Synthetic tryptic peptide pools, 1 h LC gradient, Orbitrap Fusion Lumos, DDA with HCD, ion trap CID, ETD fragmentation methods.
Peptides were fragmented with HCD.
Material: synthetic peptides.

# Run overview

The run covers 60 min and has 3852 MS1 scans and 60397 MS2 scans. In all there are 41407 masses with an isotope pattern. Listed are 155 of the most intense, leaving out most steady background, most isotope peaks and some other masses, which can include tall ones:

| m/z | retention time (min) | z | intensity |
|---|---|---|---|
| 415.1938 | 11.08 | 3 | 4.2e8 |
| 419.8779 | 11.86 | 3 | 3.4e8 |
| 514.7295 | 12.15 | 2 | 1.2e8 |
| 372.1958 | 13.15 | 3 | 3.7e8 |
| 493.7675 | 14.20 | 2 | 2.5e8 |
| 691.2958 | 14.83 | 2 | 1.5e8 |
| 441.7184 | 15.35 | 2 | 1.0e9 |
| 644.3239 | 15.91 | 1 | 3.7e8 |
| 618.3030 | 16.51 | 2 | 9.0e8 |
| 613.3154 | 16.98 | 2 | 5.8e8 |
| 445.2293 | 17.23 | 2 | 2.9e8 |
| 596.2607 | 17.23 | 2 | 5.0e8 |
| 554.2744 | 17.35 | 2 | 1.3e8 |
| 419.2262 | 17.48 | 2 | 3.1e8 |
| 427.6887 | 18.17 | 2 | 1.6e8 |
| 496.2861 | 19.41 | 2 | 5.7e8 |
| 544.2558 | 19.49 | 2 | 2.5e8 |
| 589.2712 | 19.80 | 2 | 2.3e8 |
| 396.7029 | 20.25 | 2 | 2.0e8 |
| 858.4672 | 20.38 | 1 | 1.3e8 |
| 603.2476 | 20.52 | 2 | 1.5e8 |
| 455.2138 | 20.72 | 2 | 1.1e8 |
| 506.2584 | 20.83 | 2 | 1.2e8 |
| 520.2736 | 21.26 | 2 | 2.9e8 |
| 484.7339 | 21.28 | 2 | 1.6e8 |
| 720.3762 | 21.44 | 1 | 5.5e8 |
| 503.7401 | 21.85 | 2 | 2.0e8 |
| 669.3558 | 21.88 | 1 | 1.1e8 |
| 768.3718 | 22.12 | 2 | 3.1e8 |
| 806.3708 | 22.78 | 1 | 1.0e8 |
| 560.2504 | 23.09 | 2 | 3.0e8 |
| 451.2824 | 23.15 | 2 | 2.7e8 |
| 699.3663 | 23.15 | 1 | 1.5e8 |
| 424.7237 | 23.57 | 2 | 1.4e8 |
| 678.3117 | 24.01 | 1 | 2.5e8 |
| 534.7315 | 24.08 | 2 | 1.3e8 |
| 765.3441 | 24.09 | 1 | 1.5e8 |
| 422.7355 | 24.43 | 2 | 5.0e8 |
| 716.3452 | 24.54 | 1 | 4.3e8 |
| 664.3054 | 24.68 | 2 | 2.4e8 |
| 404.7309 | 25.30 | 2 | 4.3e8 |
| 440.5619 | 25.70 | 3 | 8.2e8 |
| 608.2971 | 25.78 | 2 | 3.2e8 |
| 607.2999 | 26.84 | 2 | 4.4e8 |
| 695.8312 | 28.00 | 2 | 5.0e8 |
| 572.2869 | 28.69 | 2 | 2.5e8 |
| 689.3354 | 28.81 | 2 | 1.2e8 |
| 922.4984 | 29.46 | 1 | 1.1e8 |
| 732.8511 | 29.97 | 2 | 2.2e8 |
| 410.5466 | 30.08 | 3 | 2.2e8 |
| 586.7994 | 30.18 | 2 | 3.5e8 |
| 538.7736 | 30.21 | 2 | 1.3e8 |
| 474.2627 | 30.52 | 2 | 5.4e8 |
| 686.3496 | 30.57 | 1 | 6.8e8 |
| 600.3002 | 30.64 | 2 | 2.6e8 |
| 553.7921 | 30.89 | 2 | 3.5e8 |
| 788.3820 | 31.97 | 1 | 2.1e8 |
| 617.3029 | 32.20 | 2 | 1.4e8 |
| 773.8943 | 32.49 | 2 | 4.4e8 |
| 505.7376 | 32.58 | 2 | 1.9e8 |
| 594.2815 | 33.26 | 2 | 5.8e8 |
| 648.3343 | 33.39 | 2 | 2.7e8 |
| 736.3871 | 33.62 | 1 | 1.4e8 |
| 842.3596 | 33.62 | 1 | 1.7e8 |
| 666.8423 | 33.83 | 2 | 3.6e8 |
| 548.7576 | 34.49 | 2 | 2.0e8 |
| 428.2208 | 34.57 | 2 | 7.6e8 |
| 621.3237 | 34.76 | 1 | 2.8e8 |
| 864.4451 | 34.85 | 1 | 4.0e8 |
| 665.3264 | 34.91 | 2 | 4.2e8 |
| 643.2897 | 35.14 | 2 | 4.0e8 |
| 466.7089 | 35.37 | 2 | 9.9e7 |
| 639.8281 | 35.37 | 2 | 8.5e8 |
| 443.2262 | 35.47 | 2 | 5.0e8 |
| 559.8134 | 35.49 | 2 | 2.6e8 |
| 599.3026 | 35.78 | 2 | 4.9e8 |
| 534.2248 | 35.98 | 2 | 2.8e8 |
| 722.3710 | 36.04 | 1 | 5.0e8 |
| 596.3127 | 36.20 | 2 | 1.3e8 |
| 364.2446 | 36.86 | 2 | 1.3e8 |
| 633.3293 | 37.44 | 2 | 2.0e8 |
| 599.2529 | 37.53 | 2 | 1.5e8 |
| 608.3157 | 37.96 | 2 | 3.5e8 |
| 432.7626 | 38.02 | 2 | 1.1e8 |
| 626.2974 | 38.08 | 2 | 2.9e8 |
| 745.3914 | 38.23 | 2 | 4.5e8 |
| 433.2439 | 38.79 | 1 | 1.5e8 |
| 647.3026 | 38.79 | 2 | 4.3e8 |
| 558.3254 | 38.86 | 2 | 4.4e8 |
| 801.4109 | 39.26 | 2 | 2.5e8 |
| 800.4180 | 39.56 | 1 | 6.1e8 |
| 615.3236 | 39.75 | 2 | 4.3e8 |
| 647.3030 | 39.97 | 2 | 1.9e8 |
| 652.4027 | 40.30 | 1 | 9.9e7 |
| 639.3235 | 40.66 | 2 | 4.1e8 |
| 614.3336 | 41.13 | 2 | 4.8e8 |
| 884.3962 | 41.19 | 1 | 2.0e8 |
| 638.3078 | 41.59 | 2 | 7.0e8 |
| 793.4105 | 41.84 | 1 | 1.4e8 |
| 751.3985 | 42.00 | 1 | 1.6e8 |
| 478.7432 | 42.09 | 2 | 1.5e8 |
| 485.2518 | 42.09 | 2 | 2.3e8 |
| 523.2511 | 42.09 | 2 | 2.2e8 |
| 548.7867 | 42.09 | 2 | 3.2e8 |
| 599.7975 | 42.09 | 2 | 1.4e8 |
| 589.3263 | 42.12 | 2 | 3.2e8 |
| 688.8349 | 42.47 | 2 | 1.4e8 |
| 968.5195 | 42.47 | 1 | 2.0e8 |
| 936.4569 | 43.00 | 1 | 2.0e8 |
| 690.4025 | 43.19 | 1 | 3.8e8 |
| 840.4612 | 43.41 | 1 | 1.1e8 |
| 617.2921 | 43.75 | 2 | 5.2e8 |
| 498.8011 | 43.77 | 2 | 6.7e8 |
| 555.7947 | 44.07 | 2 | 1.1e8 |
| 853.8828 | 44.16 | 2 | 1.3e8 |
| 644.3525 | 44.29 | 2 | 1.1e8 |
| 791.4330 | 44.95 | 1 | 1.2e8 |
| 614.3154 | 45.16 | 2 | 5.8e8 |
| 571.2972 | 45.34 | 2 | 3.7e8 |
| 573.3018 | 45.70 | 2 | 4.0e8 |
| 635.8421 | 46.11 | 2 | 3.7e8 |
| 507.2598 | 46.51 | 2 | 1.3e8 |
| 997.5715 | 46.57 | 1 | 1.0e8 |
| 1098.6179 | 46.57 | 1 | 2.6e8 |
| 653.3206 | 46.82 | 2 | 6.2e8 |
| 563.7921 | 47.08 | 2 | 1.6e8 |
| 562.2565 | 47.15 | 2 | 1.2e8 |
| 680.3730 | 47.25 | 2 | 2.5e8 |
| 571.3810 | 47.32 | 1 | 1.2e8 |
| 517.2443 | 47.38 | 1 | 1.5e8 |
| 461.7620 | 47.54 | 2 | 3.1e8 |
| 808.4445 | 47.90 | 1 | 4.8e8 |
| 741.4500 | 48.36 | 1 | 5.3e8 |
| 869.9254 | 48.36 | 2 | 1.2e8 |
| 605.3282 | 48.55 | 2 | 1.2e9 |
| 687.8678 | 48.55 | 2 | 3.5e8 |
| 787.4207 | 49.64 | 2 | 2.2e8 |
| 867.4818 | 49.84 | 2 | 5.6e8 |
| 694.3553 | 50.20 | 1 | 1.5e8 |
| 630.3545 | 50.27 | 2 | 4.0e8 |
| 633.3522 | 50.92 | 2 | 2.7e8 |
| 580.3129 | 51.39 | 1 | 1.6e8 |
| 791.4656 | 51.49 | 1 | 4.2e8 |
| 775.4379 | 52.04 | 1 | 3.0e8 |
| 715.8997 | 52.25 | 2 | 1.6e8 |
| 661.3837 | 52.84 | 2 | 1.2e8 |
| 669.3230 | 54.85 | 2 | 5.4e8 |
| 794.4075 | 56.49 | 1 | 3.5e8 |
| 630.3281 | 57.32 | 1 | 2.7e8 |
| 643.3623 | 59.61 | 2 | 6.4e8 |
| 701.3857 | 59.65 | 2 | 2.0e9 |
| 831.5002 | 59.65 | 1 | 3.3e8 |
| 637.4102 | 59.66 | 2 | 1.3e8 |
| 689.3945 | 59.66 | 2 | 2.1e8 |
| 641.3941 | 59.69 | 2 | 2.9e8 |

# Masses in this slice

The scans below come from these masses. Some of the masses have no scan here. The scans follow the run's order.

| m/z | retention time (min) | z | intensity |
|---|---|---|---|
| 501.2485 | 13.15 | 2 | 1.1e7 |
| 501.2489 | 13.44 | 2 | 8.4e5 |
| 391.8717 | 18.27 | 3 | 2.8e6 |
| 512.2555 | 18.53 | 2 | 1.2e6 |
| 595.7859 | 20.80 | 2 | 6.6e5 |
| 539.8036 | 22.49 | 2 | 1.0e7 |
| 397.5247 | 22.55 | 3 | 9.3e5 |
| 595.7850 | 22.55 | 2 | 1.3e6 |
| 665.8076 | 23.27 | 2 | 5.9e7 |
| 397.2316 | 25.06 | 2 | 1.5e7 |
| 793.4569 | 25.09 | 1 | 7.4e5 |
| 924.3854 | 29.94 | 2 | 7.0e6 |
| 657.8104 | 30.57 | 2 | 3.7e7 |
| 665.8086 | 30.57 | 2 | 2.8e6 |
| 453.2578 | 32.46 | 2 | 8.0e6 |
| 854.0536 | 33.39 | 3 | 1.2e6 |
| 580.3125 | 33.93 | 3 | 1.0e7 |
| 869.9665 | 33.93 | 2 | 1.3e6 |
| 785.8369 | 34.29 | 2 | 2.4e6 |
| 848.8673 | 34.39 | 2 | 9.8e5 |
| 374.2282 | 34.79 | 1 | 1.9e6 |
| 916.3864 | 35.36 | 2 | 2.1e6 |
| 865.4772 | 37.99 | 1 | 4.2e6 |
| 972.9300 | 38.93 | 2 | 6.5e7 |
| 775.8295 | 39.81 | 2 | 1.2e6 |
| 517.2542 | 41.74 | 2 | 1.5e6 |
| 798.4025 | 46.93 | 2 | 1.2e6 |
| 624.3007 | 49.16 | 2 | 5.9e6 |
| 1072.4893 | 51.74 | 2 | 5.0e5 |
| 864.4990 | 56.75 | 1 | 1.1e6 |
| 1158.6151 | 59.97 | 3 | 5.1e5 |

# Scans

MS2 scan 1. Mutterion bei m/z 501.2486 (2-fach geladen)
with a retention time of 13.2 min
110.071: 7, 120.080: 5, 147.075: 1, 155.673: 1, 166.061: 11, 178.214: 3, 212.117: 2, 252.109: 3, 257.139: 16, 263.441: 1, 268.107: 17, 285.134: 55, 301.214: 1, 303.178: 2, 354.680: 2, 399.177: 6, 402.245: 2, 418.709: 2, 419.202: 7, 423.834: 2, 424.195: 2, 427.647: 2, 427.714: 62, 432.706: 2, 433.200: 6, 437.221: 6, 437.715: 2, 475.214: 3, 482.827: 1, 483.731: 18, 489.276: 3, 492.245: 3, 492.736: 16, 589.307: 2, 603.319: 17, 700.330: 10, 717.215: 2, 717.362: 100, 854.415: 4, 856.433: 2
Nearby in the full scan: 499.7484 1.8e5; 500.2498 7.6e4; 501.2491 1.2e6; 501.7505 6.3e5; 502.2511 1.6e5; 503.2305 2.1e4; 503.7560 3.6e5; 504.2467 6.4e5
Annotation: 110.071 (immonium H), 120.080 (immonium F), 147.075 (y1), 252.109 (int(HN)), 257.139 (a2), 285.134 (b2), 303.178 (y2), 399.177 (b3), 402.245 (y3), 418.709 (y7-H2O²⁺), 427.714 (y7²⁺), 489.276 (y4), 492.245 (precursor-H2O²⁺), 492.736 (precursor-NH3²⁺), 603.319 (y5), 700.330 (y6-NH3), 717.362 (y6), 854.415 (y7)
Top candidate: FHNNSVRQ
Certainty: very high

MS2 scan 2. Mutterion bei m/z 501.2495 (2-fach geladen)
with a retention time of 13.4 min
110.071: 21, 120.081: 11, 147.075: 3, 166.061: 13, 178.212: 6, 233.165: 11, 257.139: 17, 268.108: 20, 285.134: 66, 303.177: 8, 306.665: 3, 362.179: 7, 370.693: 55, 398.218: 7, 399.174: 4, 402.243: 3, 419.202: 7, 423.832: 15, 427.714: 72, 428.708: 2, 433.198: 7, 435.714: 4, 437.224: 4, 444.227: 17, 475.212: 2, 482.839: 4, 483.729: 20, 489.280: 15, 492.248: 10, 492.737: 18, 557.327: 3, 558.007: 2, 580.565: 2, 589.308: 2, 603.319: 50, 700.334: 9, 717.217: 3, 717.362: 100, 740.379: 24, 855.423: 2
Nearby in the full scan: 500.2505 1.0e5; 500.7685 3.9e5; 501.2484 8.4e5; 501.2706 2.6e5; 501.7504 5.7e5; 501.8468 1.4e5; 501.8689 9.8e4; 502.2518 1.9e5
The same precursor as scan 1 and at about the same time. The peaks in common include that scan's b3, y1, y2, y3, y4, y5, y6 and y7²⁺.
Annotation: 110.071 (immonium H), 120.081 (immonium F), 147.075 (y1), 257.139 (a2), 285.134 (b2), 303.177 (y2), 399.174 (b3), 402.243 (y3), 419.202 (b7-H2O²⁺), 427.714 (y7²⁺), 489.280 (y4), 492.248 (precursor-H2O²⁺), 492.737 (precursor-NH3²⁺), 603.319 (y5), 700.334 (y6-NH3), 717.362 (y6), 855.423 (b7)
Top candidate: FHNNSVRQ
Certainty: very high

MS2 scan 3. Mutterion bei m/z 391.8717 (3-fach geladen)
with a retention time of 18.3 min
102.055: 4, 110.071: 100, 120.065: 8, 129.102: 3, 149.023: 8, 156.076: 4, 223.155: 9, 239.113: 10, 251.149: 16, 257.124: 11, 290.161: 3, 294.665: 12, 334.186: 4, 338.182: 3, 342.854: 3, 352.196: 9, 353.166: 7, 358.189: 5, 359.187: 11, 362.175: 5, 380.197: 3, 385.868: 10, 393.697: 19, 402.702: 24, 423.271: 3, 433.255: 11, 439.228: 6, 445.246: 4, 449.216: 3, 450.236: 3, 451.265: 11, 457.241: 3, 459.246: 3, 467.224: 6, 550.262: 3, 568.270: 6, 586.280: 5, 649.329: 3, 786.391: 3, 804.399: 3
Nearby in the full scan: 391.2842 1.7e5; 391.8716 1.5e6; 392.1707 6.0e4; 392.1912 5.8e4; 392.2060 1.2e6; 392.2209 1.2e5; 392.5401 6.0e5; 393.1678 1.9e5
Annotation: 102.055 (y1-H2O), 110.071 (immonium H), 120.065 (y1), 223.155 (a2), 239.113 (y2-H2O), 251.149 (b2), 257.124 (y2), 294.665 (b5²⁺), 334.186 (b3-H2O), 338.182 (int(TVH)), 352.196 (b3), 353.166 (y6-H2O²⁺), 359.187 (b6²⁺), 362.175 (y6²⁺), 385.868 (precursor-H2O³⁺), 393.697 (b7-H2O²⁺), 402.702 (b7²⁺), 423.271 (a4), 433.255 (b4-H2O), 439.228 (y4-H2O), 450.236 (b8-H2O²⁺), 451.265 (b4), 457.241 (y4), 459.246 (b8²⁺), 467.224 (int(TVHE)), 568.270 (y5-H2O), 586.280 (y5), 786.391 (b7-H2O), 804.399 (b7)
Top candidate: HLTVHESIHT
Certainty: very high

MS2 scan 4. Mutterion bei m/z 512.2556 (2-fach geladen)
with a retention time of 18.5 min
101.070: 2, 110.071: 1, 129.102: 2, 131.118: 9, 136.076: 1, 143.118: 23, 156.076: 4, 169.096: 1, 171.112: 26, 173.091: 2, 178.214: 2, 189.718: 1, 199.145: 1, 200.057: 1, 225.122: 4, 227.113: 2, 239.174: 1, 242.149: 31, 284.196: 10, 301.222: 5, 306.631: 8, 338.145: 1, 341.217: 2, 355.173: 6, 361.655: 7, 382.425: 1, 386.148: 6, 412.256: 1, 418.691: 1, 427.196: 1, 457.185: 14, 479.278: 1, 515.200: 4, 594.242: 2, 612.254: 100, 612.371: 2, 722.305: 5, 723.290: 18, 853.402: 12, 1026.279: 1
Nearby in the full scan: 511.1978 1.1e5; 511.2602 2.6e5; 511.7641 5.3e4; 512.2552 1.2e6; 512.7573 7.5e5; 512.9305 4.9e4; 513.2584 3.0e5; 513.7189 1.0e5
Annotation: 101.070 (immonium Q), 110.071 (immonium H), 143.118 (a2), 156.076 (y1), 171.112 (b2), 227.113 (y2), 242.149 (int(LQ)), 284.196 (b3), 306.631 (y5²⁺), 338.145 (y3-NH3), 341.217 (int(VLQ)), 355.173 (y3), 386.148 (int(QPC(+57.02))), 412.256 (b4), 418.691 (y7-NH3²⁺), 427.196 (y7²⁺), 457.185 (int(PC(+57.02)QA)), 515.200 (y4), 612.254 (y5), 723.290 (y6-NH3), 853.402 (y7)
Top candidate: AVLQPC(+57.02)QAH
Certainty: very high

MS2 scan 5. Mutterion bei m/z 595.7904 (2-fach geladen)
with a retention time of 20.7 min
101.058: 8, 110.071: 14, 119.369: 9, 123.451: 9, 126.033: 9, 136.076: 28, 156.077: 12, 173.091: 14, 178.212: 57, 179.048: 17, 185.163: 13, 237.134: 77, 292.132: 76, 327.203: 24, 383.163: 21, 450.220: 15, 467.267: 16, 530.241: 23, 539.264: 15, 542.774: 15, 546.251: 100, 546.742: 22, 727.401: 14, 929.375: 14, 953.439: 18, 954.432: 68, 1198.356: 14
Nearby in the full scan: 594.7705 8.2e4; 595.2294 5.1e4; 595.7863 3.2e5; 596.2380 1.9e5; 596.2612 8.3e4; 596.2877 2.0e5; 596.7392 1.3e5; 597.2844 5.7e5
Annotation: nothing assigned
Top candidate: none found

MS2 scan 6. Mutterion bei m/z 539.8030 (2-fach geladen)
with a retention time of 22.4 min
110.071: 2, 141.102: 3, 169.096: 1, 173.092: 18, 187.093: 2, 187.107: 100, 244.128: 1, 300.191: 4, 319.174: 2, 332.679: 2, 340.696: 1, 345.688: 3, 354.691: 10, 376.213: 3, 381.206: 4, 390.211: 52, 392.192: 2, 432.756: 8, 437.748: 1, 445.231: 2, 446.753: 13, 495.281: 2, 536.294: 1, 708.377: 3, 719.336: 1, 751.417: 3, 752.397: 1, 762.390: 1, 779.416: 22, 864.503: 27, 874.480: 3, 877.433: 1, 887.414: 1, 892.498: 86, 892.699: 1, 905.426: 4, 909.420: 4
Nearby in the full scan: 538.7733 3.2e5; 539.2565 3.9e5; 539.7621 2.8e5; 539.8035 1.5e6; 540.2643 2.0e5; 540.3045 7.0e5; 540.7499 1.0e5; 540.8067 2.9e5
Annotation: 110.071 (immonium H), 169.096 (y2-H2O), 173.092 (int(TA)), 187.107 (y2), 244.128 (int(TAA)), 300.191 (y3), 319.174 (b5²⁺), 345.688 (b6-H2O²⁺), 354.691 (b6²⁺), 381.206 (b7-H2O²⁺), 390.211 (b7²⁺), 437.748 (b8-H2O²⁺), 446.753 (b8²⁺), 495.281 (b9²⁺), 536.294 (b4), 708.377 (b6), 751.417 (a7), 762.390 (b7-NH3), 779.416 (b7), 864.503 (a8), 874.480 (b8-H2O), 892.498 (b8)
Top candidate: ERLHTAALPA
Certainty: very high

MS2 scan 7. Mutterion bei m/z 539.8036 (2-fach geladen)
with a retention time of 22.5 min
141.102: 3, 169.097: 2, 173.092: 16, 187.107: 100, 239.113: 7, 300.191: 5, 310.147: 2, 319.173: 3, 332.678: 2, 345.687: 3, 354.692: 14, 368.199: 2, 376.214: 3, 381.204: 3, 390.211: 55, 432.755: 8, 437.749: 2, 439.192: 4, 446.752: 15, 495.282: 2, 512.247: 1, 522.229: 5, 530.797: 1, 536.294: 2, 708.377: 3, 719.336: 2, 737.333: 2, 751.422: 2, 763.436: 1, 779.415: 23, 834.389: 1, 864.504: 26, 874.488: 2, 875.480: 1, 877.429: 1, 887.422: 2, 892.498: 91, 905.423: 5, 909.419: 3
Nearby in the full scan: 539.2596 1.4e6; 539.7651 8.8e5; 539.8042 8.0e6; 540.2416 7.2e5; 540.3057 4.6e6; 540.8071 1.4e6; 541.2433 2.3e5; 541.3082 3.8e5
The same precursor as scan 6 and at about the same time. Recurring here: that scan's b6²⁺, b7, b7²⁺, b8, b8²⁺, b9²⁺, y2 and y3.
Annotation: 169.097 (y2-H2O), 173.092 (int(TA)), 187.107 (y2), 239.113 (int(HT)), 300.191 (y3), 319.173 (b5²⁺), 345.687 (b6-H2O²⁺), 354.692 (b6²⁺), 381.204 (b7-H2O²⁺), 390.211 (b7²⁺), 437.749 (b8-H2O²⁺), 446.752 (b8²⁺), 495.282 (b9²⁺), 530.797 (precursor-H2O²⁺), 536.294 (b4), 708.377 (b6), 751.422 (a7), 779.415 (b7), 864.504 (a8), 874.488 (b8-H2O), 892.498 (b8)
Top candidate: ERLHTAALPA
Certainty: very high

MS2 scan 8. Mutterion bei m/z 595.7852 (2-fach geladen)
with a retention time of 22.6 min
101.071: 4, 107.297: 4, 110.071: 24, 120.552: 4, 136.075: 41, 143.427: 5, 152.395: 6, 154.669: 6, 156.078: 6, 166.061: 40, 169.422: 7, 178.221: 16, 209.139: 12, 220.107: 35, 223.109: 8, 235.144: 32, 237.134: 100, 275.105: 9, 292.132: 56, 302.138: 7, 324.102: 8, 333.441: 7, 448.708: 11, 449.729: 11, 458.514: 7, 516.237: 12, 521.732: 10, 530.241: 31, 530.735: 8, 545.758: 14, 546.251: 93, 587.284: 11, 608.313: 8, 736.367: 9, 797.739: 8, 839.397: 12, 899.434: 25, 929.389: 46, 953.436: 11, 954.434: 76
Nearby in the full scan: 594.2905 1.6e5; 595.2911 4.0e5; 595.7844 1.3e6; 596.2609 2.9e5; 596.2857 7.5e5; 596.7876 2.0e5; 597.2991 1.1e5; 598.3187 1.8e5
Annotation: 101.071 (immonium Q), 110.071 (immonium H), 136.075 (immonium Y), 209.139 (a2), 237.134 (b2), 292.132 (y2), 324.102 (int(YC(+57.02))), 530.241 (b8²⁺), 546.251 (y8²⁺), 608.313 (b5), 736.367 (b6), 839.397 (y6), 899.434 (b7), 954.434 (y7)
Top candidate: VHN(+0.98)KQQYC(+57.02)L
Certainty: very high

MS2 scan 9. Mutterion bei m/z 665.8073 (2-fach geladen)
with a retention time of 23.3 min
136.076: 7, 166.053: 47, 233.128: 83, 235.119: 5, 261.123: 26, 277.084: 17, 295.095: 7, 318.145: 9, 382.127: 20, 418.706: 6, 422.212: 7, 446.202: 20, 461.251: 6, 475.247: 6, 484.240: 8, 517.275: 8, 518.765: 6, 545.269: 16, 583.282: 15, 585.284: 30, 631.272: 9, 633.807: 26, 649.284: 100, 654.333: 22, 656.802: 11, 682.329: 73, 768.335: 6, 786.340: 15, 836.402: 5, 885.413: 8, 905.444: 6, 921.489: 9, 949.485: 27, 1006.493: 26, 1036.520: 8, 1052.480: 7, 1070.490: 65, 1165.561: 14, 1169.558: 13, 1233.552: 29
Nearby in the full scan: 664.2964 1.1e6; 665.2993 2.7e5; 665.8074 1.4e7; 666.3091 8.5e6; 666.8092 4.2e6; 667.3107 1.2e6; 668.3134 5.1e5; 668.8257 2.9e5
Annotation: 136.076 (immonium Y), 166.053 (y1), 233.128 (a2), 235.119 (int(HP)), 261.123 (b2), 277.084 (y2-H2O), 295.095 (y2), 318.145 (b3), 382.127 (y3), 418.706 (b8²⁺), 422.212 (int(GQVH)), 446.202 (b4), 475.247 (b9²⁺), 484.240 (int(PGISE)), 517.275 (a5), 518.765 (b10²⁺), 545.269 (b5), 583.282 (b11²⁺), 585.284 (y6-CH4SO), 631.272 (y6-H2O), 633.807 (precursor-CH4SO²⁺), 649.284 (y6), 654.333 (a6), 656.802 (precursor-H2O²⁺), 682.329 (b6), 768.335 (y7-H2O), 786.340 (y7), 836.402 (b8), 885.413 (y8), 921.489 (a9), 949.485 (b9), 1006.493 (y10-CH4SO), 1036.520 (b10), 1052.480 (y10-H2O), 1070.490 (y10), 1165.561 (b11), 1169.558 (y11-CH4SO), 1233.552 (y11)
Top candidate: PYGQVHPGISEM(+15.99)
Certainty: very high

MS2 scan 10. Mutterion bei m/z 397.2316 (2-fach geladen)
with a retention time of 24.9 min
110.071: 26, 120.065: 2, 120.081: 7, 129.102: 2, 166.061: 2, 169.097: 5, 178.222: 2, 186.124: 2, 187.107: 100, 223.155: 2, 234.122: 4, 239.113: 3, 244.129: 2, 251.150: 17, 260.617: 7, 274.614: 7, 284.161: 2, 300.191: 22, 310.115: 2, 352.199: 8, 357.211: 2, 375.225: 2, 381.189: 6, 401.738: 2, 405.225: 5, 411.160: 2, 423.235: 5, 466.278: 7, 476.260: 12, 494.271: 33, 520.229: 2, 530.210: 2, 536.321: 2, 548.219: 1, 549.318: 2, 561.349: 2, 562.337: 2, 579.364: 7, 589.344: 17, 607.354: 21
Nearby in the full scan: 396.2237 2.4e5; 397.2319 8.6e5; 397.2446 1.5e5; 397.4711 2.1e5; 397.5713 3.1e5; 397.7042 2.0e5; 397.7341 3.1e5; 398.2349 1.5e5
Against scan 6, this peptide measures about 285.14 Da lighter. Shared peaks include that scan's y2 and y3. Moved by the same mass: scan 6's b4 to 251.150 (b2 here), b6 to 423.235 (b4 here), b7 to 494.271 (b5 here), b8 to 607.354 (b6 here).
Annotation: 110.071 (immonium H), 169.097 (y2-H2O), 187.107 (y2), 223.155 (a2), 239.113 (int(HT)), 244.129 (int(TAA)), 251.150 (b2), 300.191 (y3), 352.199 (b3), 357.211 (int(TAAL)), 381.189 (int(HTAA)), 405.225 (b4-H2O), 423.235 (b4), 466.278 (a5), 476.260 (b5-H2O), 494.271 (b5), 579.364 (a6), 589.344 (b6-H2O), 607.354 (b6)
Top candidate: LHTAALPA
Certainty: very high

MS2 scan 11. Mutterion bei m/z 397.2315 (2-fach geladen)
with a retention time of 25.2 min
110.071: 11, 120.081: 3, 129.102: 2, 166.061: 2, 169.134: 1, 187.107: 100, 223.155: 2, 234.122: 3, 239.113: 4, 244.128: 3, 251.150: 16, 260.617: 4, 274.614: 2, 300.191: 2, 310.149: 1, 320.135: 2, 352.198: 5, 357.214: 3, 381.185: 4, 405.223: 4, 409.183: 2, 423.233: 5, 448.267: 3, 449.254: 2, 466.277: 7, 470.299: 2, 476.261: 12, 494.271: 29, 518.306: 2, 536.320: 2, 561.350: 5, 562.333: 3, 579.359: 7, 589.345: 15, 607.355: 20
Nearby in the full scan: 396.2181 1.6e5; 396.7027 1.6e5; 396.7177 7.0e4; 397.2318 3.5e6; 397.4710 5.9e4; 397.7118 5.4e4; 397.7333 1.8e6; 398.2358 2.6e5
The same precursor as scan 10 and at about the same time. The peaks in common include that scan's b2, b3, b4, b5, b6, y2 and y3.
Annotation: 110.071 (immonium H), 187.107 (y2), 223.155 (a2), 239.113 (int(HT)), 244.128 (int(TAA)), 251.150 (b2), 300.191 (y3), 310.149 (int(HTA)), 352.198 (b3), 357.214 (int(TAAL)), 381.185 (int(HTAA)), 405.223 (b4-H2O), 423.233 (b4), 466.277 (a5), 476.261 (b5-H2O), 494.271 (b5), 579.359 (a6), 589.345 (b6-H2O), 607.355 (b6)
Top candidate: LHTAALPA
Certainty: very high

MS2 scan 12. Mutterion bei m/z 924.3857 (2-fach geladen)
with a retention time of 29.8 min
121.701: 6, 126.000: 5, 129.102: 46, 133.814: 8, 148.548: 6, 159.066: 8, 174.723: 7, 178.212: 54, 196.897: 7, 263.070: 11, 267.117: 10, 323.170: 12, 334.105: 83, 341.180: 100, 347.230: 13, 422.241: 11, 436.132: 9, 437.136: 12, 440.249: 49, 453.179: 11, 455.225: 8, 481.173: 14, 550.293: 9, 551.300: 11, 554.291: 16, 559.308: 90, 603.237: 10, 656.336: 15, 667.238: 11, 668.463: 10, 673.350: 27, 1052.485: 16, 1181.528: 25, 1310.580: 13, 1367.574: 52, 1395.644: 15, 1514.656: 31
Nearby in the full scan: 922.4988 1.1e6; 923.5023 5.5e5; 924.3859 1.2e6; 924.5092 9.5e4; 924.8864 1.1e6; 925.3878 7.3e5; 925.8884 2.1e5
Annotation: 263.070 (int(DM(+15.99))), 334.105 (b3), 341.180 (int(PDK)), 347.230 (y3), 440.249 (int(PDKV)), 453.179 (a4), 455.225 (int(NPDK)), 481.173 (b4), 559.308 (y5), 603.237 (b6-CH4SO), 667.238 (b6), 673.350 (y6), 1052.485 (y9), 1181.528 (y10), 1310.580 (y11), 1367.574 (y12), 1514.656 (y13)
Top candidate: ADM(+15.99)FGEEESYNPDKVT
Certainty: very high

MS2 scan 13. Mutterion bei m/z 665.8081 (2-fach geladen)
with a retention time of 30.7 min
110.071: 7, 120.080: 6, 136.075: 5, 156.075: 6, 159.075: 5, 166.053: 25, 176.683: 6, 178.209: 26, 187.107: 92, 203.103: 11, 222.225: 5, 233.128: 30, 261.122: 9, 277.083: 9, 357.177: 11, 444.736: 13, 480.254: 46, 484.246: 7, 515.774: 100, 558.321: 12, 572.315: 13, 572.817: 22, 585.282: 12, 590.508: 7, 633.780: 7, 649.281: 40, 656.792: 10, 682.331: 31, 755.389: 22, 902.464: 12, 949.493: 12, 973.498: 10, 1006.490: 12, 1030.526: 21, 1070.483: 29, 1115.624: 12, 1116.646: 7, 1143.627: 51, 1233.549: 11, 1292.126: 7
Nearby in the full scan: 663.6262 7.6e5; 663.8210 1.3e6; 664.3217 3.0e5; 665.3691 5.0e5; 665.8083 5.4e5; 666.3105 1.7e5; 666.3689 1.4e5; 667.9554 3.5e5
The same precursor as scan 9, but 7 min later. Shared peaks include scan 9's b2, b6, b9, y1, y6, y10 and y11.
Annotation: 110.071 (immonium H), 136.075 (immonium Y), 166.053 (y1), 233.128 (a2), 261.122 (b2), 277.083 (y2-H2O), 585.282 (y6-CH4SO), 649.281 (y6), 656.792 (precursor-H2O²⁺), 682.331 (b6), 949.493 (b9), 1006.490 (y10-CH4SO), 1070.483 (y10), 1233.549 (y11)
Top candidate: PYGQVHPGISEM(+15.99)
Certainty: high

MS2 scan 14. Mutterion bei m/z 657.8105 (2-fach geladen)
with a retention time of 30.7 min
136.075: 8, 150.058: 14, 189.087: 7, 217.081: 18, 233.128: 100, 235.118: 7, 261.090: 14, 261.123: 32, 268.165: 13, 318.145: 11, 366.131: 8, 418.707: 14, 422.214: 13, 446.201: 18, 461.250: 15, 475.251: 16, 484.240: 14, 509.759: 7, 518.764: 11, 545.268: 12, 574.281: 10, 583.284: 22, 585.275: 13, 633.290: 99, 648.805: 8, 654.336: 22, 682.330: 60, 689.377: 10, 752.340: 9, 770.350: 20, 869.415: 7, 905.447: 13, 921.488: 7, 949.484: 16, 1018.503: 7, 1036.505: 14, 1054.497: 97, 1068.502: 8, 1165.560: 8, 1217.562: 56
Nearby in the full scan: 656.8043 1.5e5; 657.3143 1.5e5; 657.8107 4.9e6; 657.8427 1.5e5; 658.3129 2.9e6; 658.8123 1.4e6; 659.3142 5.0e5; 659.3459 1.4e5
Against scan 9, the neutral mass is about 15.99 Da lighter. The peaks in common include that scan's b5, b6, b8²⁺, b9, b9²⁺, b10²⁺, b11 and b11²⁺. Shifted by that mass: that scan's y1 to 150.058, y3 to 366.131, y6 to 633.290, y7 to 770.350, y8 to 869.415.
Annotation: 136.075 (immonium Y), 150.058 (y1), 189.087 (int(SE-CO)), 217.081 (int(SE)), 233.128 (a2), 235.118 (int(HP)), 261.090 (y2-H2O), 261.123 (b2), 268.165 (int(PGI)), 318.145 (b3), 366.131 (y3), 418.707 (b8²⁺), 422.214 (int(GQVH)), 446.201 (b4), 475.251 (b9²⁺), 484.240 (int(PGISE)), 509.759 (b10-H2O²⁺), 518.764 (b10²⁺), 545.268 (b5), 574.281 (b11-H2O²⁺), 583.284 (b11²⁺), 633.290 (y6), 648.805 (precursor-H2O²⁺), 654.336 (a6), 682.330 (b6), 752.340 (y7-H2O), 770.350 (y7), 869.415 (y8), 921.488 (a9), 949.484 (b9), 1018.503 (b10-H2O), 1054.497 (y10), 1165.560 (b11), 1217.562 (y11)
Top candidate: PYGQVHPGISEM
Certainty: very high

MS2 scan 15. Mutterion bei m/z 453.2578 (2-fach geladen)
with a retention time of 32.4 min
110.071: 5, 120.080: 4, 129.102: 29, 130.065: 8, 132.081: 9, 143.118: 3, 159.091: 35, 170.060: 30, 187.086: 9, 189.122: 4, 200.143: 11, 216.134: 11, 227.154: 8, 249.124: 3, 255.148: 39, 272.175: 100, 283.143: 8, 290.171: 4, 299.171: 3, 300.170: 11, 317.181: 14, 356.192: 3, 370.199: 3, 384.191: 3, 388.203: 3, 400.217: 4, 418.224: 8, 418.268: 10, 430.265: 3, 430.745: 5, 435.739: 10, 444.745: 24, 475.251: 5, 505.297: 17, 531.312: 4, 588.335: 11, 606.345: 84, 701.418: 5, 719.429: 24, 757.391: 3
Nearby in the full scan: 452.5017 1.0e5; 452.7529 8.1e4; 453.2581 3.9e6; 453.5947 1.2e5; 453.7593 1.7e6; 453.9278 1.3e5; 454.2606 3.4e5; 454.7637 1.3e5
Annotation: 159.091 (immonium W), 189.122 (y2), 216.134 (int(SK)), 272.175 (a2), 290.171 (y3), 299.171 (int(TSK-H2O)), 300.170 (b2), 317.181 (int(TSK)), 418.268 (y4), 430.265 (int(ITSK)), 444.745 (precursor-NH3²⁺), 505.297 (y5), 588.335 (y6-H2O), 606.345 (y6), 701.418 (y7-H2O), 719.429 (y7), 757.391 (b7-NH3)
Top candidate: WITSKTGI
Certainty: very high

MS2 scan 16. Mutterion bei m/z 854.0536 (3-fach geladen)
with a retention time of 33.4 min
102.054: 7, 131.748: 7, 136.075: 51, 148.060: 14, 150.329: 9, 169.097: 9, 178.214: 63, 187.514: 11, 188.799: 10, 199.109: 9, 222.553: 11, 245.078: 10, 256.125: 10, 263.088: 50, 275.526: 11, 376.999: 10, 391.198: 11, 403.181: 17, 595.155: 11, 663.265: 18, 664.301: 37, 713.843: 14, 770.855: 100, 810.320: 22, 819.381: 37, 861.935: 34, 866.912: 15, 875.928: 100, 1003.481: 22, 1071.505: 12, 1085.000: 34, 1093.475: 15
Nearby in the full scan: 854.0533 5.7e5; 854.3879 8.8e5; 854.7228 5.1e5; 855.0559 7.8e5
Annotation: 102.054 (immonium E), 136.075 (immonium Y), 148.060 (y1), 199.109 (int(PT)), 245.078 (y2-H2O), 263.088 (y2), 663.265 (int(PTGYED)), 664.301 (b12²⁺), 713.843 (b13²⁺), 770.855 (b14²⁺), 810.320 (y7), 819.381 (b15²⁺), 866.912 (b16-H2O²⁺), 875.928 (b16²⁺), 1003.481 (b19²⁺), 1085.000 (b20²⁺), 1093.475 (b10)
Top candidate: GDGNHTLFHNPHVNPLPTGYEDE
Certainty: high

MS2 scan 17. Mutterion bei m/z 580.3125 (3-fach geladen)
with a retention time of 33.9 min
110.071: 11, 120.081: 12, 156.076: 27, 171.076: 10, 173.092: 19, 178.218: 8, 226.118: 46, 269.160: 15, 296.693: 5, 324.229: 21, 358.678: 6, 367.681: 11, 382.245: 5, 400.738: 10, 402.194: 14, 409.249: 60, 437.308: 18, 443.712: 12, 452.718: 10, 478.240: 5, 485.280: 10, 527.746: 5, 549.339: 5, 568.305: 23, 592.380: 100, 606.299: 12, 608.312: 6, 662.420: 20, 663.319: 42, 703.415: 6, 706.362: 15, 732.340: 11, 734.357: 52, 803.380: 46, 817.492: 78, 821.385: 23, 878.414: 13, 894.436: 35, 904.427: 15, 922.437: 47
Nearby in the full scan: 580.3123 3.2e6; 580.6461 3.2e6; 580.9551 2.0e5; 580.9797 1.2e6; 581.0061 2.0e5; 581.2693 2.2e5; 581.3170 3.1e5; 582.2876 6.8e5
Annotation: 110.071 (immonium H), 120.081 (immonium F), 156.076 (y1), 226.118 (int(PQ)), 269.160 (y2), 296.693 (y5²⁺), 324.229 (int(PLL)), 358.678 (b8-H2O²⁺), 367.681 (b8²⁺), 382.245 (y3), 400.738 (y7-NH3²⁺), 402.194 (b9-H2O²⁺), 409.249 (y7²⁺), 452.718 (b10-H2O²⁺), 478.240 (b4), 549.339 (int(PQPLL)), 592.380 (y5), 606.299 (b6), 662.420 (int(PQPLLL)), 663.319 (b7), 703.415 (y6-NH3), 706.362 (a8), 734.357 (b8), 803.380 (b9-H2O), 817.492 (y7), 821.385 (b9), 894.436 (a10), 904.427 (b10-H2O), 922.437 (b10)
Top candidate: SRFSGAGASTPQPLLLH
Certainty: very high

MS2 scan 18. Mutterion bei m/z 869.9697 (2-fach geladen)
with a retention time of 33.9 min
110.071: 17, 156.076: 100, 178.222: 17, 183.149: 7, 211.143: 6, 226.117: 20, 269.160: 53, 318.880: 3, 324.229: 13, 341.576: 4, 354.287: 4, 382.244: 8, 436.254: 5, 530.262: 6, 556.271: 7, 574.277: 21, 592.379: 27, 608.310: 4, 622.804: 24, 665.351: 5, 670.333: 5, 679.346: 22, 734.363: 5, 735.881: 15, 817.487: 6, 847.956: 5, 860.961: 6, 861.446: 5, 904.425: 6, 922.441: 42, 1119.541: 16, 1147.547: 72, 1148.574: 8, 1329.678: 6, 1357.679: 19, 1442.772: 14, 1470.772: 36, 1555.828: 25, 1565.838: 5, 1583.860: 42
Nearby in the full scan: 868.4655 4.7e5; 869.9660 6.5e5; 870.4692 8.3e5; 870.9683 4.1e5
Same neutral mass as scan 17, at another charge and at about the same time. Shared peaks include that scan's b8, b10, y1, y2, y3, y5 and y7.
Annotation: 110.071 (immonium H), 156.076 (y1), 183.149 (int(PL-CO)), 211.143 (int(PL)), 226.117 (int(PQ)), 269.160 (y2), 324.229 (int(PLL)), 382.244 (y3), 436.254 (int(PQPL)), 574.277 (b12²⁺), 592.379 (y5), 622.804 (b13²⁺), 670.333 (b14-H2O²⁺), 679.346 (b14²⁺), 734.363 (b8), 735.881 (b15²⁺), 817.487 (y7), 860.961 (precursor-H2O²⁺), 861.446 (precursor-NH3²⁺), 904.425 (b10-H2O), 922.441 (b10), 1147.547 (b12), 1357.679 (b14), 1442.772 (a15), 1470.772 (b15), 1565.838 (b16-H2O), 1583.860 (b16)
Top candidate: SRFSGAGASTPQPLLLH
Certainty: high

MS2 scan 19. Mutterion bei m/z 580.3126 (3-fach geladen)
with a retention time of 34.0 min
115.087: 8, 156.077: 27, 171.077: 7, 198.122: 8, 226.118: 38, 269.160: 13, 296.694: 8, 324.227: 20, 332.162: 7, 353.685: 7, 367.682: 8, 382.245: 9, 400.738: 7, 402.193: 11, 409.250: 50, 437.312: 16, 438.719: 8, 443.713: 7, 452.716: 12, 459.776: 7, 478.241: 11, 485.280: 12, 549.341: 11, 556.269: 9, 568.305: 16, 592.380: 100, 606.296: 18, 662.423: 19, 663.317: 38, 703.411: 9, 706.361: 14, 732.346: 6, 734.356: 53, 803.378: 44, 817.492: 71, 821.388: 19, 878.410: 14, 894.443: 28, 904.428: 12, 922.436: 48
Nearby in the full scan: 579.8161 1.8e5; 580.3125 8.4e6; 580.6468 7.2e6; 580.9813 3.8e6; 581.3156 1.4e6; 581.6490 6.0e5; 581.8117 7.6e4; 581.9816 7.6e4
Same precursor as scan 17 and at about the same time. Shared peaks include scan 17's b10, y1, y2, y3, y5, y5²⁺, y7 and y7²⁺.
Annotation: 156.077 (y1), 198.122 (int(PQ-CO)), 226.118 (int(PQ)), 269.160 (y2), 296.694 (y5²⁺), 324.227 (int(PLL)), 332.162 (b7²⁺), 367.682 (b8²⁺), 382.245 (y3), 400.738 (y7-NH3²⁺), 402.193 (b9-H2O²⁺), 409.250 (y7²⁺), 437.312 (int(PLLL)), 452.716 (b10-H2O²⁺), 459.776 (y8²⁺), 478.241 (b4), 549.341 (int(PQPLL)), 592.380 (y5), 606.296 (b6), 662.423 (int(PQPLLL)), 663.317 (b7), 703.411 (y6-NH3), 706.361 (a8), 734.356 (b8), 803.378 (b9-H2O), 817.492 (y7), 821.388 (b9), 894.443 (a10), 904.428 (b10-H2O), 922.436 (b10)
Top candidate: SRFSGAGASTPQPLLLH
Certainty: very high

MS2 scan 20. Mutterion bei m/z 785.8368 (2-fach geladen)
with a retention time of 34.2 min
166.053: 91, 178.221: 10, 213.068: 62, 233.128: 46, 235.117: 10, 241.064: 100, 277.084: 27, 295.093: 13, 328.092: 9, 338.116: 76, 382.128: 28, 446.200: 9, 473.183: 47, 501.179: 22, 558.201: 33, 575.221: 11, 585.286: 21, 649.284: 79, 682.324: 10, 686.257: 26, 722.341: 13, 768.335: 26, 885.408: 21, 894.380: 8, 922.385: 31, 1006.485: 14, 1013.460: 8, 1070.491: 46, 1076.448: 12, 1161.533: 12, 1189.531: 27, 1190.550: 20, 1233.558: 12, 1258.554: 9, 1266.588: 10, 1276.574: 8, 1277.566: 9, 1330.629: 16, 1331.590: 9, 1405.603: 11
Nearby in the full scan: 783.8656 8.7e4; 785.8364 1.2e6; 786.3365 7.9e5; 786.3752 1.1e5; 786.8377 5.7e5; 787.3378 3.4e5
Relative to scan 13, this peptide measures about 240.06 Da heavier. Recurring here: scan 13's y1, y6, y10 and y11. Shifted by that mass: that scan's b2 to 501.179 (b4 here), b6 to 922.385 (b8 here), b9 to 1189.531 (b11 here).
Annotation: 166.053 (y1), 213.068 (a2), 235.117 (int(HP)), 241.064 (b2), 277.084 (y2-H2O), 295.093 (y2), 338.116 (b3), 382.128 (y3), 446.200 (int(PYGQ)), 473.183 (a4), 501.179 (b4), 558.201 (b5), 585.286 (y6-CH4SO), 649.284 (y6), 682.324 (int(PYGQVH)), 686.257 (b6), 722.341 (y7-CH4SO), 768.335 (y7-H2O), 885.408 (y8), 922.385 (b8), 1006.485 (y10-CH4SO), 1013.460 (y9), 1070.491 (y10), 1076.448 (b10), 1189.531 (b11), 1233.558 (y11), 1258.554 (b12-H2O), 1276.574 (b12), 1405.603 (b13)
Top candidate: C(+39.99)PPYGQVHPGISEM(+15.99)
Certainty: moderate

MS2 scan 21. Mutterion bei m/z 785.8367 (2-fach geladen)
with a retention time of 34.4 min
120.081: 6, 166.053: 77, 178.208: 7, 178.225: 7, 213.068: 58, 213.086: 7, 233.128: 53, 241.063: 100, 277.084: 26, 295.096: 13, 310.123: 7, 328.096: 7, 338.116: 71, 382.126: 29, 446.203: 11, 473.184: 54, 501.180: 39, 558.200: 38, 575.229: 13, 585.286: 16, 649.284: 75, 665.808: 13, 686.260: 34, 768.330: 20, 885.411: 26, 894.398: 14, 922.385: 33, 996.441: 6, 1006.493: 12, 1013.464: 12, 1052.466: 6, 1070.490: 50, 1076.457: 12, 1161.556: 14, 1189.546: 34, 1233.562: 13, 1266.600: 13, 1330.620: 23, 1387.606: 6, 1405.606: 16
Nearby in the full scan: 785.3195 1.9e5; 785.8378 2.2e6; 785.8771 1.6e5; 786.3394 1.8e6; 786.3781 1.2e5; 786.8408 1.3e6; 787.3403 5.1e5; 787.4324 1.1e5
Relative to scan 13, this peptide measures about 240.06 Da heavier. The peaks in common include scan 13's y1, y6, y10 and y11. Moved by the same mass: scan 13's b2 to 501.180 (b4 here), b6 to 922.385 (b8 here), b9 to 1189.546 (b11 here).
Annotation: 166.053 (y1), 213.068 (a2), 241.063 (b2), 277.084 (y2-H2O), 295.096 (y2), 310.123 (a3), 338.116 (b3), 382.126 (y3), 446.203 (int(PYGQ)), 473.184 (a4), 501.180 (b4), 558.200 (b5), 585.286 (y6-CH4SO), 649.284 (y6), 665.808 (y12²⁺), 686.260 (b6), 768.330 (y7-H2O), 885.411 (y8), 922.385 (b8), 996.441 (y9-NH3), 1006.493 (y10-CH4SO), 1013.464 (y9), 1070.490 (y10), 1076.457 (b10), 1161.556 (a11), 1189.546 (b11), 1233.562 (y11), 1266.600 (y12-CH4SO), 1330.620 (y12), 1387.606 (b13-H2O), 1405.606 (b13)
Top candidate: C(+39.99)PPYGQVHPGISEM(+15.99)
Certainty: moderate

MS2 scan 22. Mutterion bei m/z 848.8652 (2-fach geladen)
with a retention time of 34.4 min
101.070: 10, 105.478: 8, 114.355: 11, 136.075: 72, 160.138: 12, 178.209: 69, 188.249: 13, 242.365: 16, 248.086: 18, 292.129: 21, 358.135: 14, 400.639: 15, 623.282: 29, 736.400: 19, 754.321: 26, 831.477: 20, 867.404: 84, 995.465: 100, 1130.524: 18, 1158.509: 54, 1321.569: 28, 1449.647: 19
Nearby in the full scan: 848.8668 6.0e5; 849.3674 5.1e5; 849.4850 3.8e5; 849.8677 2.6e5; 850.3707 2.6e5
Annotation: 101.070 (immonium Q), 136.075 (immonium Y), 248.086 (y2), 292.129 (int(QY)), 358.135 (y3-H2O), 623.282 (b5), 754.321 (b6), 867.404 (b7), 995.465 (b8), 1130.524 (a9), 1158.509 (b9), 1321.569 (b10), 1449.647 (b11)
Top candidate: SRTYDMIQYYQND
Certainty: very high

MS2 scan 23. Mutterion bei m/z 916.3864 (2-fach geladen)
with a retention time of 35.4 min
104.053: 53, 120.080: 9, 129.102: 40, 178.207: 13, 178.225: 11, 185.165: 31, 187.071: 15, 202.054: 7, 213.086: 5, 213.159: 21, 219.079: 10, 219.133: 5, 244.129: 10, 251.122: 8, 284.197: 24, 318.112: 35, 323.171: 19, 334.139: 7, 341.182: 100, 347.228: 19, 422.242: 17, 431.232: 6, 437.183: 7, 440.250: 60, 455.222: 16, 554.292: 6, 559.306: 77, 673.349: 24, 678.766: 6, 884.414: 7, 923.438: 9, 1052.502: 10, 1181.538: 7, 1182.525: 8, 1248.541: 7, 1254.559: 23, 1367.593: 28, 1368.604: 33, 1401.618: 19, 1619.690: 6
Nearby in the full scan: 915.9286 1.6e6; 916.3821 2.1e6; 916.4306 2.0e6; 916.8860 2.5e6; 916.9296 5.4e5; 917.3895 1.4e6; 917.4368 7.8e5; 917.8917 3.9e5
Against scan 12, the neutral mass is about 16.00 Da lighter. The peaks in common include that scan's y3, y5, y6, y10 and y12. Moved by the same mass: scan 12's b3 to 318.112.
Annotation: 104.053 (immonium M), 120.080 (immonium F), 187.071 (b2), 219.133 (y2), 318.112 (b3), 334.139 (int(FGE)), 341.182 (int(PDK)), 347.228 (y3), 440.250 (int(PDKV)), 455.222 (int(NPDK)), 559.306 (y5), 673.349 (y6), 923.438 (y8), 1181.538 (y10), 1367.593 (y12), 1368.604 (y12+i)
Top candidate: ADMFGEEESYNPDKVT
Certainty: very high

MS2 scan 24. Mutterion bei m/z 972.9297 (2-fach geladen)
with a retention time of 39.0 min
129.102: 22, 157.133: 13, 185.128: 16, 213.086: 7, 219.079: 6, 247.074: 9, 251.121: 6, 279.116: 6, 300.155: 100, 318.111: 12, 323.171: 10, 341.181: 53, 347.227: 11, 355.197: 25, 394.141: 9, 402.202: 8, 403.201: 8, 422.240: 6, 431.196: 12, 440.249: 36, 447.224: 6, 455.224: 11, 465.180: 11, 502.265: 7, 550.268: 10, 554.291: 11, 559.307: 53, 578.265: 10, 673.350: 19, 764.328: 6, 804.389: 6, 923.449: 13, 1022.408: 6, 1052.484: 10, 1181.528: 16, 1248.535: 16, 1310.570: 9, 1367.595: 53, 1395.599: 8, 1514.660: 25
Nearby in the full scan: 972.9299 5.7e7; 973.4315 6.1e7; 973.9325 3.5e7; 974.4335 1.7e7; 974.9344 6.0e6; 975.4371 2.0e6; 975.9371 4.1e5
Against scan 23, the neutral mass is about 113.09 Da heavier. Recurring here: scan 23's y3, y5, y6, y8, y10 and y12. Shifted by that mass: that scan's b2 to 300.155 (b3 here), b3 to 431.196 (b4 here).
Annotation: 157.133 (a2), 185.128 (b2), 213.086 (int(PD)), 219.079 (int(DM-CO)), 247.074 (int(DM)), 251.121 (int(MF-CO)), 279.116 (int(MF)), 300.155 (b3), 318.111 (int(ADM)), 341.181 (int(PDK)), 347.227 (y3), 394.141 (int(DMF)), 403.201 (a4), 431.196 (b4), 440.249 (int(PDKV)), 455.224 (int(NPDK)), 465.180 (int(ADMF)), 550.268 (a5), 559.307 (y5), 578.265 (b5), 673.350 (y6), 764.328 (b7), 923.449 (y8), 1022.408 (b9), 1052.484 (y9), 1181.528 (y10), 1310.570 (y11), 1367.595 (y12), 1514.660 (y13)
Top candidate: LADMFGEEESYNPDKVT
Certainty: very high

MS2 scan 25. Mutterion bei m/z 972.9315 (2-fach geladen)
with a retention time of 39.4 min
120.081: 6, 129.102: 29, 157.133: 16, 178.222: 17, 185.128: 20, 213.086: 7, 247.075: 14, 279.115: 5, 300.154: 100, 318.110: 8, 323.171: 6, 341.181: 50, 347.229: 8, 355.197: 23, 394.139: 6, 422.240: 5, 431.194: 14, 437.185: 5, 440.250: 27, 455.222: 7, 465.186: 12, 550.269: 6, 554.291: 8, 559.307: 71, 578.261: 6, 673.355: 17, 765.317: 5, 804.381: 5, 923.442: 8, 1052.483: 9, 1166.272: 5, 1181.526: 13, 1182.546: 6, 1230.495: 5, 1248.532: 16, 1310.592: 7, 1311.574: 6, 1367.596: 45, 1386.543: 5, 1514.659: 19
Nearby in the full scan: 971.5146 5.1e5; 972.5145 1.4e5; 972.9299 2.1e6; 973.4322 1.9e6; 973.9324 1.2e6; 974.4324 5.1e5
Same precursor as scan 24 and at about the same time. The peaks in common include that scan's y3, y5, y6, y8, y9, y10, y12 and y13.
Annotation: 120.081 (immonium F), 157.133 (a2), 185.128 (b2), 213.086 (int(PD)), 247.075 (int(DM)), 279.115 (int(MF)), 300.154 (b3), 318.110 (int(ADM)), 341.181 (int(PDK)), 347.229 (y3), 394.139 (int(DMF)), 431.194 (b4), 440.250 (int(PDKV)), 455.222 (int(NPDK)), 550.269 (a5), 559.307 (y5), 578.261 (b5), 673.355 (y6), 923.442 (y8), 1052.483 (y9), 1181.526 (y10), 1367.596 (y12), 1386.543 (b12), 1514.659 (y13)
Top candidate: LADMFGEEESYNPDKVT
Certainty: very high

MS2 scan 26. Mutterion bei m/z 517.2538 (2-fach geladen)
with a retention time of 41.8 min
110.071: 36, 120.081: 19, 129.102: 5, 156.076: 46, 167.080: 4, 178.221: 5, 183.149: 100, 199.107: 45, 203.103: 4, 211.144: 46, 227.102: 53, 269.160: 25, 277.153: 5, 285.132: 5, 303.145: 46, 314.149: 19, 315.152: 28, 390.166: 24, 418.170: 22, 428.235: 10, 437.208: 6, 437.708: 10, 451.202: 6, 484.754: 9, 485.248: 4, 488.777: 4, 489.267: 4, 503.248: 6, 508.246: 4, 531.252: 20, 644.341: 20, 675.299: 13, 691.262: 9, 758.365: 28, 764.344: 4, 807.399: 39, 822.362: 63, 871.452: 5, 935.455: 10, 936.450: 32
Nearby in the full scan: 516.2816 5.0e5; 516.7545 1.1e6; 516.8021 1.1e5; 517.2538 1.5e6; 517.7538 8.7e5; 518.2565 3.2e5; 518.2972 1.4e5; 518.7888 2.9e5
Annotation: 110.071 (immonium H), 120.081 (immonium F), 156.076 (y1), 199.107 (a2), 227.102 (b2), 277.153 (int(YL)), 285.132 (y2-H2O), 303.145 (y2), 390.166 (b3), 418.170 (y3), 489.267 (int(LIDF)), 503.248 (b4), 508.246 (precursor-H2O²⁺), 531.252 (y4), 644.341 (y5), 807.399 (y6), 936.450 (y7)
Top candidate: PEYLIDFH
Certainty: very high

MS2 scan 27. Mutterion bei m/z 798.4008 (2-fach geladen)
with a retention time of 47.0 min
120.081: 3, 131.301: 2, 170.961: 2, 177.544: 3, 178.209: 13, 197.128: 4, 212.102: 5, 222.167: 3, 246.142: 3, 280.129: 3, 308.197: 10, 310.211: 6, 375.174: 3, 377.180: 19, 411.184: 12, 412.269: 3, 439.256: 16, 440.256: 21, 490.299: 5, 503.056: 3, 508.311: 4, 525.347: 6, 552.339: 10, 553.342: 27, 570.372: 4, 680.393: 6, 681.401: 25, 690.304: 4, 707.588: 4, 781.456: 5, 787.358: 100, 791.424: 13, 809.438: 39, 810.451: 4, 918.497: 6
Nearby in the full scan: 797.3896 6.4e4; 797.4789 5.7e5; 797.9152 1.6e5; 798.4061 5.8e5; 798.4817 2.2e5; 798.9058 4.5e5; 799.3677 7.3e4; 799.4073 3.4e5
Annotation: 120.081 (immonium F), 212.102 (int(PN)), 280.129 (y2), 308.197 (int(PPL)), 377.180 (y3), 411.184 (int(PPSE)), 508.311 (int(PPLSL)), 690.304 (y6), 787.358 (y7), 791.424 (b8-H2O), 809.438 (b8)
Top candidate: TAEPPLSLPPSEPNF
Certainty: high

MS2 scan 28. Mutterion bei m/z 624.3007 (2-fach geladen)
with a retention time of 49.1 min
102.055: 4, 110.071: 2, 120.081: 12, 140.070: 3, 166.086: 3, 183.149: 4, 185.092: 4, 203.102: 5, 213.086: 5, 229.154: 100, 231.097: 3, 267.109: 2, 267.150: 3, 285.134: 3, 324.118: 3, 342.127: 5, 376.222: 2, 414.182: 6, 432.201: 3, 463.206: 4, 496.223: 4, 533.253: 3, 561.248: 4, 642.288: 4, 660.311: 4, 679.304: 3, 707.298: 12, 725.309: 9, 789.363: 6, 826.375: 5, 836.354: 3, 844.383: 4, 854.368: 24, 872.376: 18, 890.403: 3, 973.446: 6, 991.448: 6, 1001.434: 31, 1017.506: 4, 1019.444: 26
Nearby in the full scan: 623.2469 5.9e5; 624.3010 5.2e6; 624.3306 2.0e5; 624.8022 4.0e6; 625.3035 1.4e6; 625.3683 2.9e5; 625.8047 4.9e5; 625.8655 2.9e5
Annotation: 102.055 (a1), 110.071 (immonium H), 120.081 (immonium F), 203.102 (a2), 213.086 (b2-H2O), 229.154 (y2), 231.097 (b2), 267.109 (int(EH)), 285.134 (int(HF)), 342.127 (b3-H2O), 376.222 (y3), 432.201 (int(HFF)), 561.248 (int(EHFF)), 707.298 (b6-H2O), 725.309 (b6), 844.383 (a7), 854.368 (b7-H2O), 872.376 (b7), 991.448 (a8), 1001.434 (b8-H2O), 1017.506 (y8), 1019.444 (b8)
Top candidate: ETEVEHFFPL
Certainty: high

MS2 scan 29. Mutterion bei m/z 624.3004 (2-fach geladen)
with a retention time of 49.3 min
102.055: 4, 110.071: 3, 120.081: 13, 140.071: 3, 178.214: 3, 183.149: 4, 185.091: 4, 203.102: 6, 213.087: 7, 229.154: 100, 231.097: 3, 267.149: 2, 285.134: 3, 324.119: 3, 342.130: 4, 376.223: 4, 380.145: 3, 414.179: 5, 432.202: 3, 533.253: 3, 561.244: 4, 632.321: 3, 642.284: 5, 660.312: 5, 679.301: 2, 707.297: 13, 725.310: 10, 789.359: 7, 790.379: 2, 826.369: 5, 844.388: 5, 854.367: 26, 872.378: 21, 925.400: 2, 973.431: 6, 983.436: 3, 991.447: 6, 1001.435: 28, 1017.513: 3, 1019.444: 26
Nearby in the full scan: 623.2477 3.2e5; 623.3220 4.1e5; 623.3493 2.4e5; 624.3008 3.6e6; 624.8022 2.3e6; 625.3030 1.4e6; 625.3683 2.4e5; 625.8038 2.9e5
Same precursor as scan 28 and at about the same time. The peaks in common include scan 28's b2, b6, b7, b8, y2 and y3.
Annotation: 102.055 (a1), 110.071 (immonium H), 120.081 (immonium F), 203.102 (a2), 213.087 (b2-H2O), 229.154 (y2), 231.097 (b2), 285.134 (int(HF)), 342.130 (b3-H2O), 376.223 (y3), 414.179 (int(EHF)), 432.202 (int(HFF)), 561.244 (int(EHFF)), 707.297 (b6-H2O), 725.310 (b6), 844.388 (a7), 854.367 (b7-H2O), 872.378 (b7), 991.447 (a8), 1001.435 (b8-H2O), 1019.444 (b8)
Top candidate: ETEVEHFFPL
Certainty: high

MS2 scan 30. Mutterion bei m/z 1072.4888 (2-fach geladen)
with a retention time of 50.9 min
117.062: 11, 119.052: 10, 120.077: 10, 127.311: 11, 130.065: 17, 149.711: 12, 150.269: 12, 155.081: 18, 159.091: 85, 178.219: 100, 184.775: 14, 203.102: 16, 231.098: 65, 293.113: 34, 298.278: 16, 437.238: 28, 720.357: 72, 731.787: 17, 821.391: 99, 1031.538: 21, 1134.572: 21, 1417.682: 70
Annotation: 155.081 (b2), 159.091 (immonium W), 203.102 (int(ET-CO)), 231.098 (int(ET)), 293.113 (y2-H2O), 437.238 (int(EPPL)), 720.357 (b7), 1031.538 (b10), 1417.682 (b14)
Top candidate: GPEPPLETPLAAEDWETEY
Certainty: high

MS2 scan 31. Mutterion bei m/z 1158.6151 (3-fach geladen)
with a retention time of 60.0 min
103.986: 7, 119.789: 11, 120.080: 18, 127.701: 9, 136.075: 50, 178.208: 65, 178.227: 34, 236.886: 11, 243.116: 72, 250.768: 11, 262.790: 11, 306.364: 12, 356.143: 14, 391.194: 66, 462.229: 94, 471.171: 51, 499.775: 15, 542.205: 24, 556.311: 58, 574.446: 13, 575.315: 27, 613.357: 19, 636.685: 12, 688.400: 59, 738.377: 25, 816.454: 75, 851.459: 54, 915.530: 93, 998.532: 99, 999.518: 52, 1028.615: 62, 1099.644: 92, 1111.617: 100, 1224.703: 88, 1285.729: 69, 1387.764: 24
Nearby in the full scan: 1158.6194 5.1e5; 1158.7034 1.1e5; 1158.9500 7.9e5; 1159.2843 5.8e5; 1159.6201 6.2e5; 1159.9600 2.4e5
Annotation: 120.080 (immonium F), 136.075 (immonium Y), 356.143 (int(PEE)), 391.194 (y3), 462.229 (y4), 471.171 (int(PEED)), 499.775 (b9²⁺), 556.311 (b10²⁺), 575.315 (y5), 688.400 (y6), 738.377 (b7), 816.454 (y7), 851.459 (b8), 915.530 (y8), 998.532 (b9), 1028.615 (y9), 1099.644 (y10), 1111.617 (b10), 1224.703 (b11), 1285.729 (y11), 1387.764 (b12)
Top candidate: DLSHITALFLLYLPEEDAFWALVQLLASER
Certainty: very high

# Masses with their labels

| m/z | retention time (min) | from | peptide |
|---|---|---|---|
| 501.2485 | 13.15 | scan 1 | FHNNSVRQ |
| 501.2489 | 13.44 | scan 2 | FHNNSVRQ |
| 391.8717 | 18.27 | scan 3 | HLTVHESIHT |
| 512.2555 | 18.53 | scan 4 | AVLQPC(+57.02)QAH |
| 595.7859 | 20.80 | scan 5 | unassigned |
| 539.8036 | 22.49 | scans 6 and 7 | ERLHTAALPA |
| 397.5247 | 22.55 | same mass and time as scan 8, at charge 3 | VHN(+0.98)KQQYC(+57.02)L |
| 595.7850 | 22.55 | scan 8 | VHN(+0.98)KQQYC(+57.02)L |
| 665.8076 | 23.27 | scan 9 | PYGQVHPGISEM(+15.99) |
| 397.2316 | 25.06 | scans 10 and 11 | LHTAALPA |
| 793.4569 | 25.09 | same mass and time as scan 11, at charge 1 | LHTAALPA |
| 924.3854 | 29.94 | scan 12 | ADM(+15.99)FGEEESYNPDKVT |
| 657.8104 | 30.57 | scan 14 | PYGQVHPGISEM |
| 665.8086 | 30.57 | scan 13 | PYGQVHPGISEM(+15.99) |
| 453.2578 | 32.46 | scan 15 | WITSKTGI |
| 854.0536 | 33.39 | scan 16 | GDGNHTLFHNPHVNPLPTGYEDE |
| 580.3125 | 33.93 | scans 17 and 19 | SRFSGAGASTPQPLLLH |
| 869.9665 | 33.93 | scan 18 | SRFSGAGASTPQPLLLH |
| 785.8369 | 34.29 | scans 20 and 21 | C(+39.99)PPYGQVHPGISEM(+15.99) (uncertain) |
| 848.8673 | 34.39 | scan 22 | SRTYDMIQYYQND |
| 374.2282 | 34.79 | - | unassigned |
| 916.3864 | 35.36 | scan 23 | ADMFGEEESYNPDKVT |
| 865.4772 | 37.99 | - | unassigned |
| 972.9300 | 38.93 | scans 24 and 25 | LADMFGEEESYNPDKVT |
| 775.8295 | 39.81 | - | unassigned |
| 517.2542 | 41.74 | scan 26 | PEYLIDFH |
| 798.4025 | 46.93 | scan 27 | TAEPPLSLPPSEPNF |
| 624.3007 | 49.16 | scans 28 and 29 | ETEVEHFFPL |
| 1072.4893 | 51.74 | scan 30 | GPEPPLETPLAAEDWETEY |
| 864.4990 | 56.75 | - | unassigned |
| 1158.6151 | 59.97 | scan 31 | DLSHITALFLLYLPEEDAFWALVQLLASER |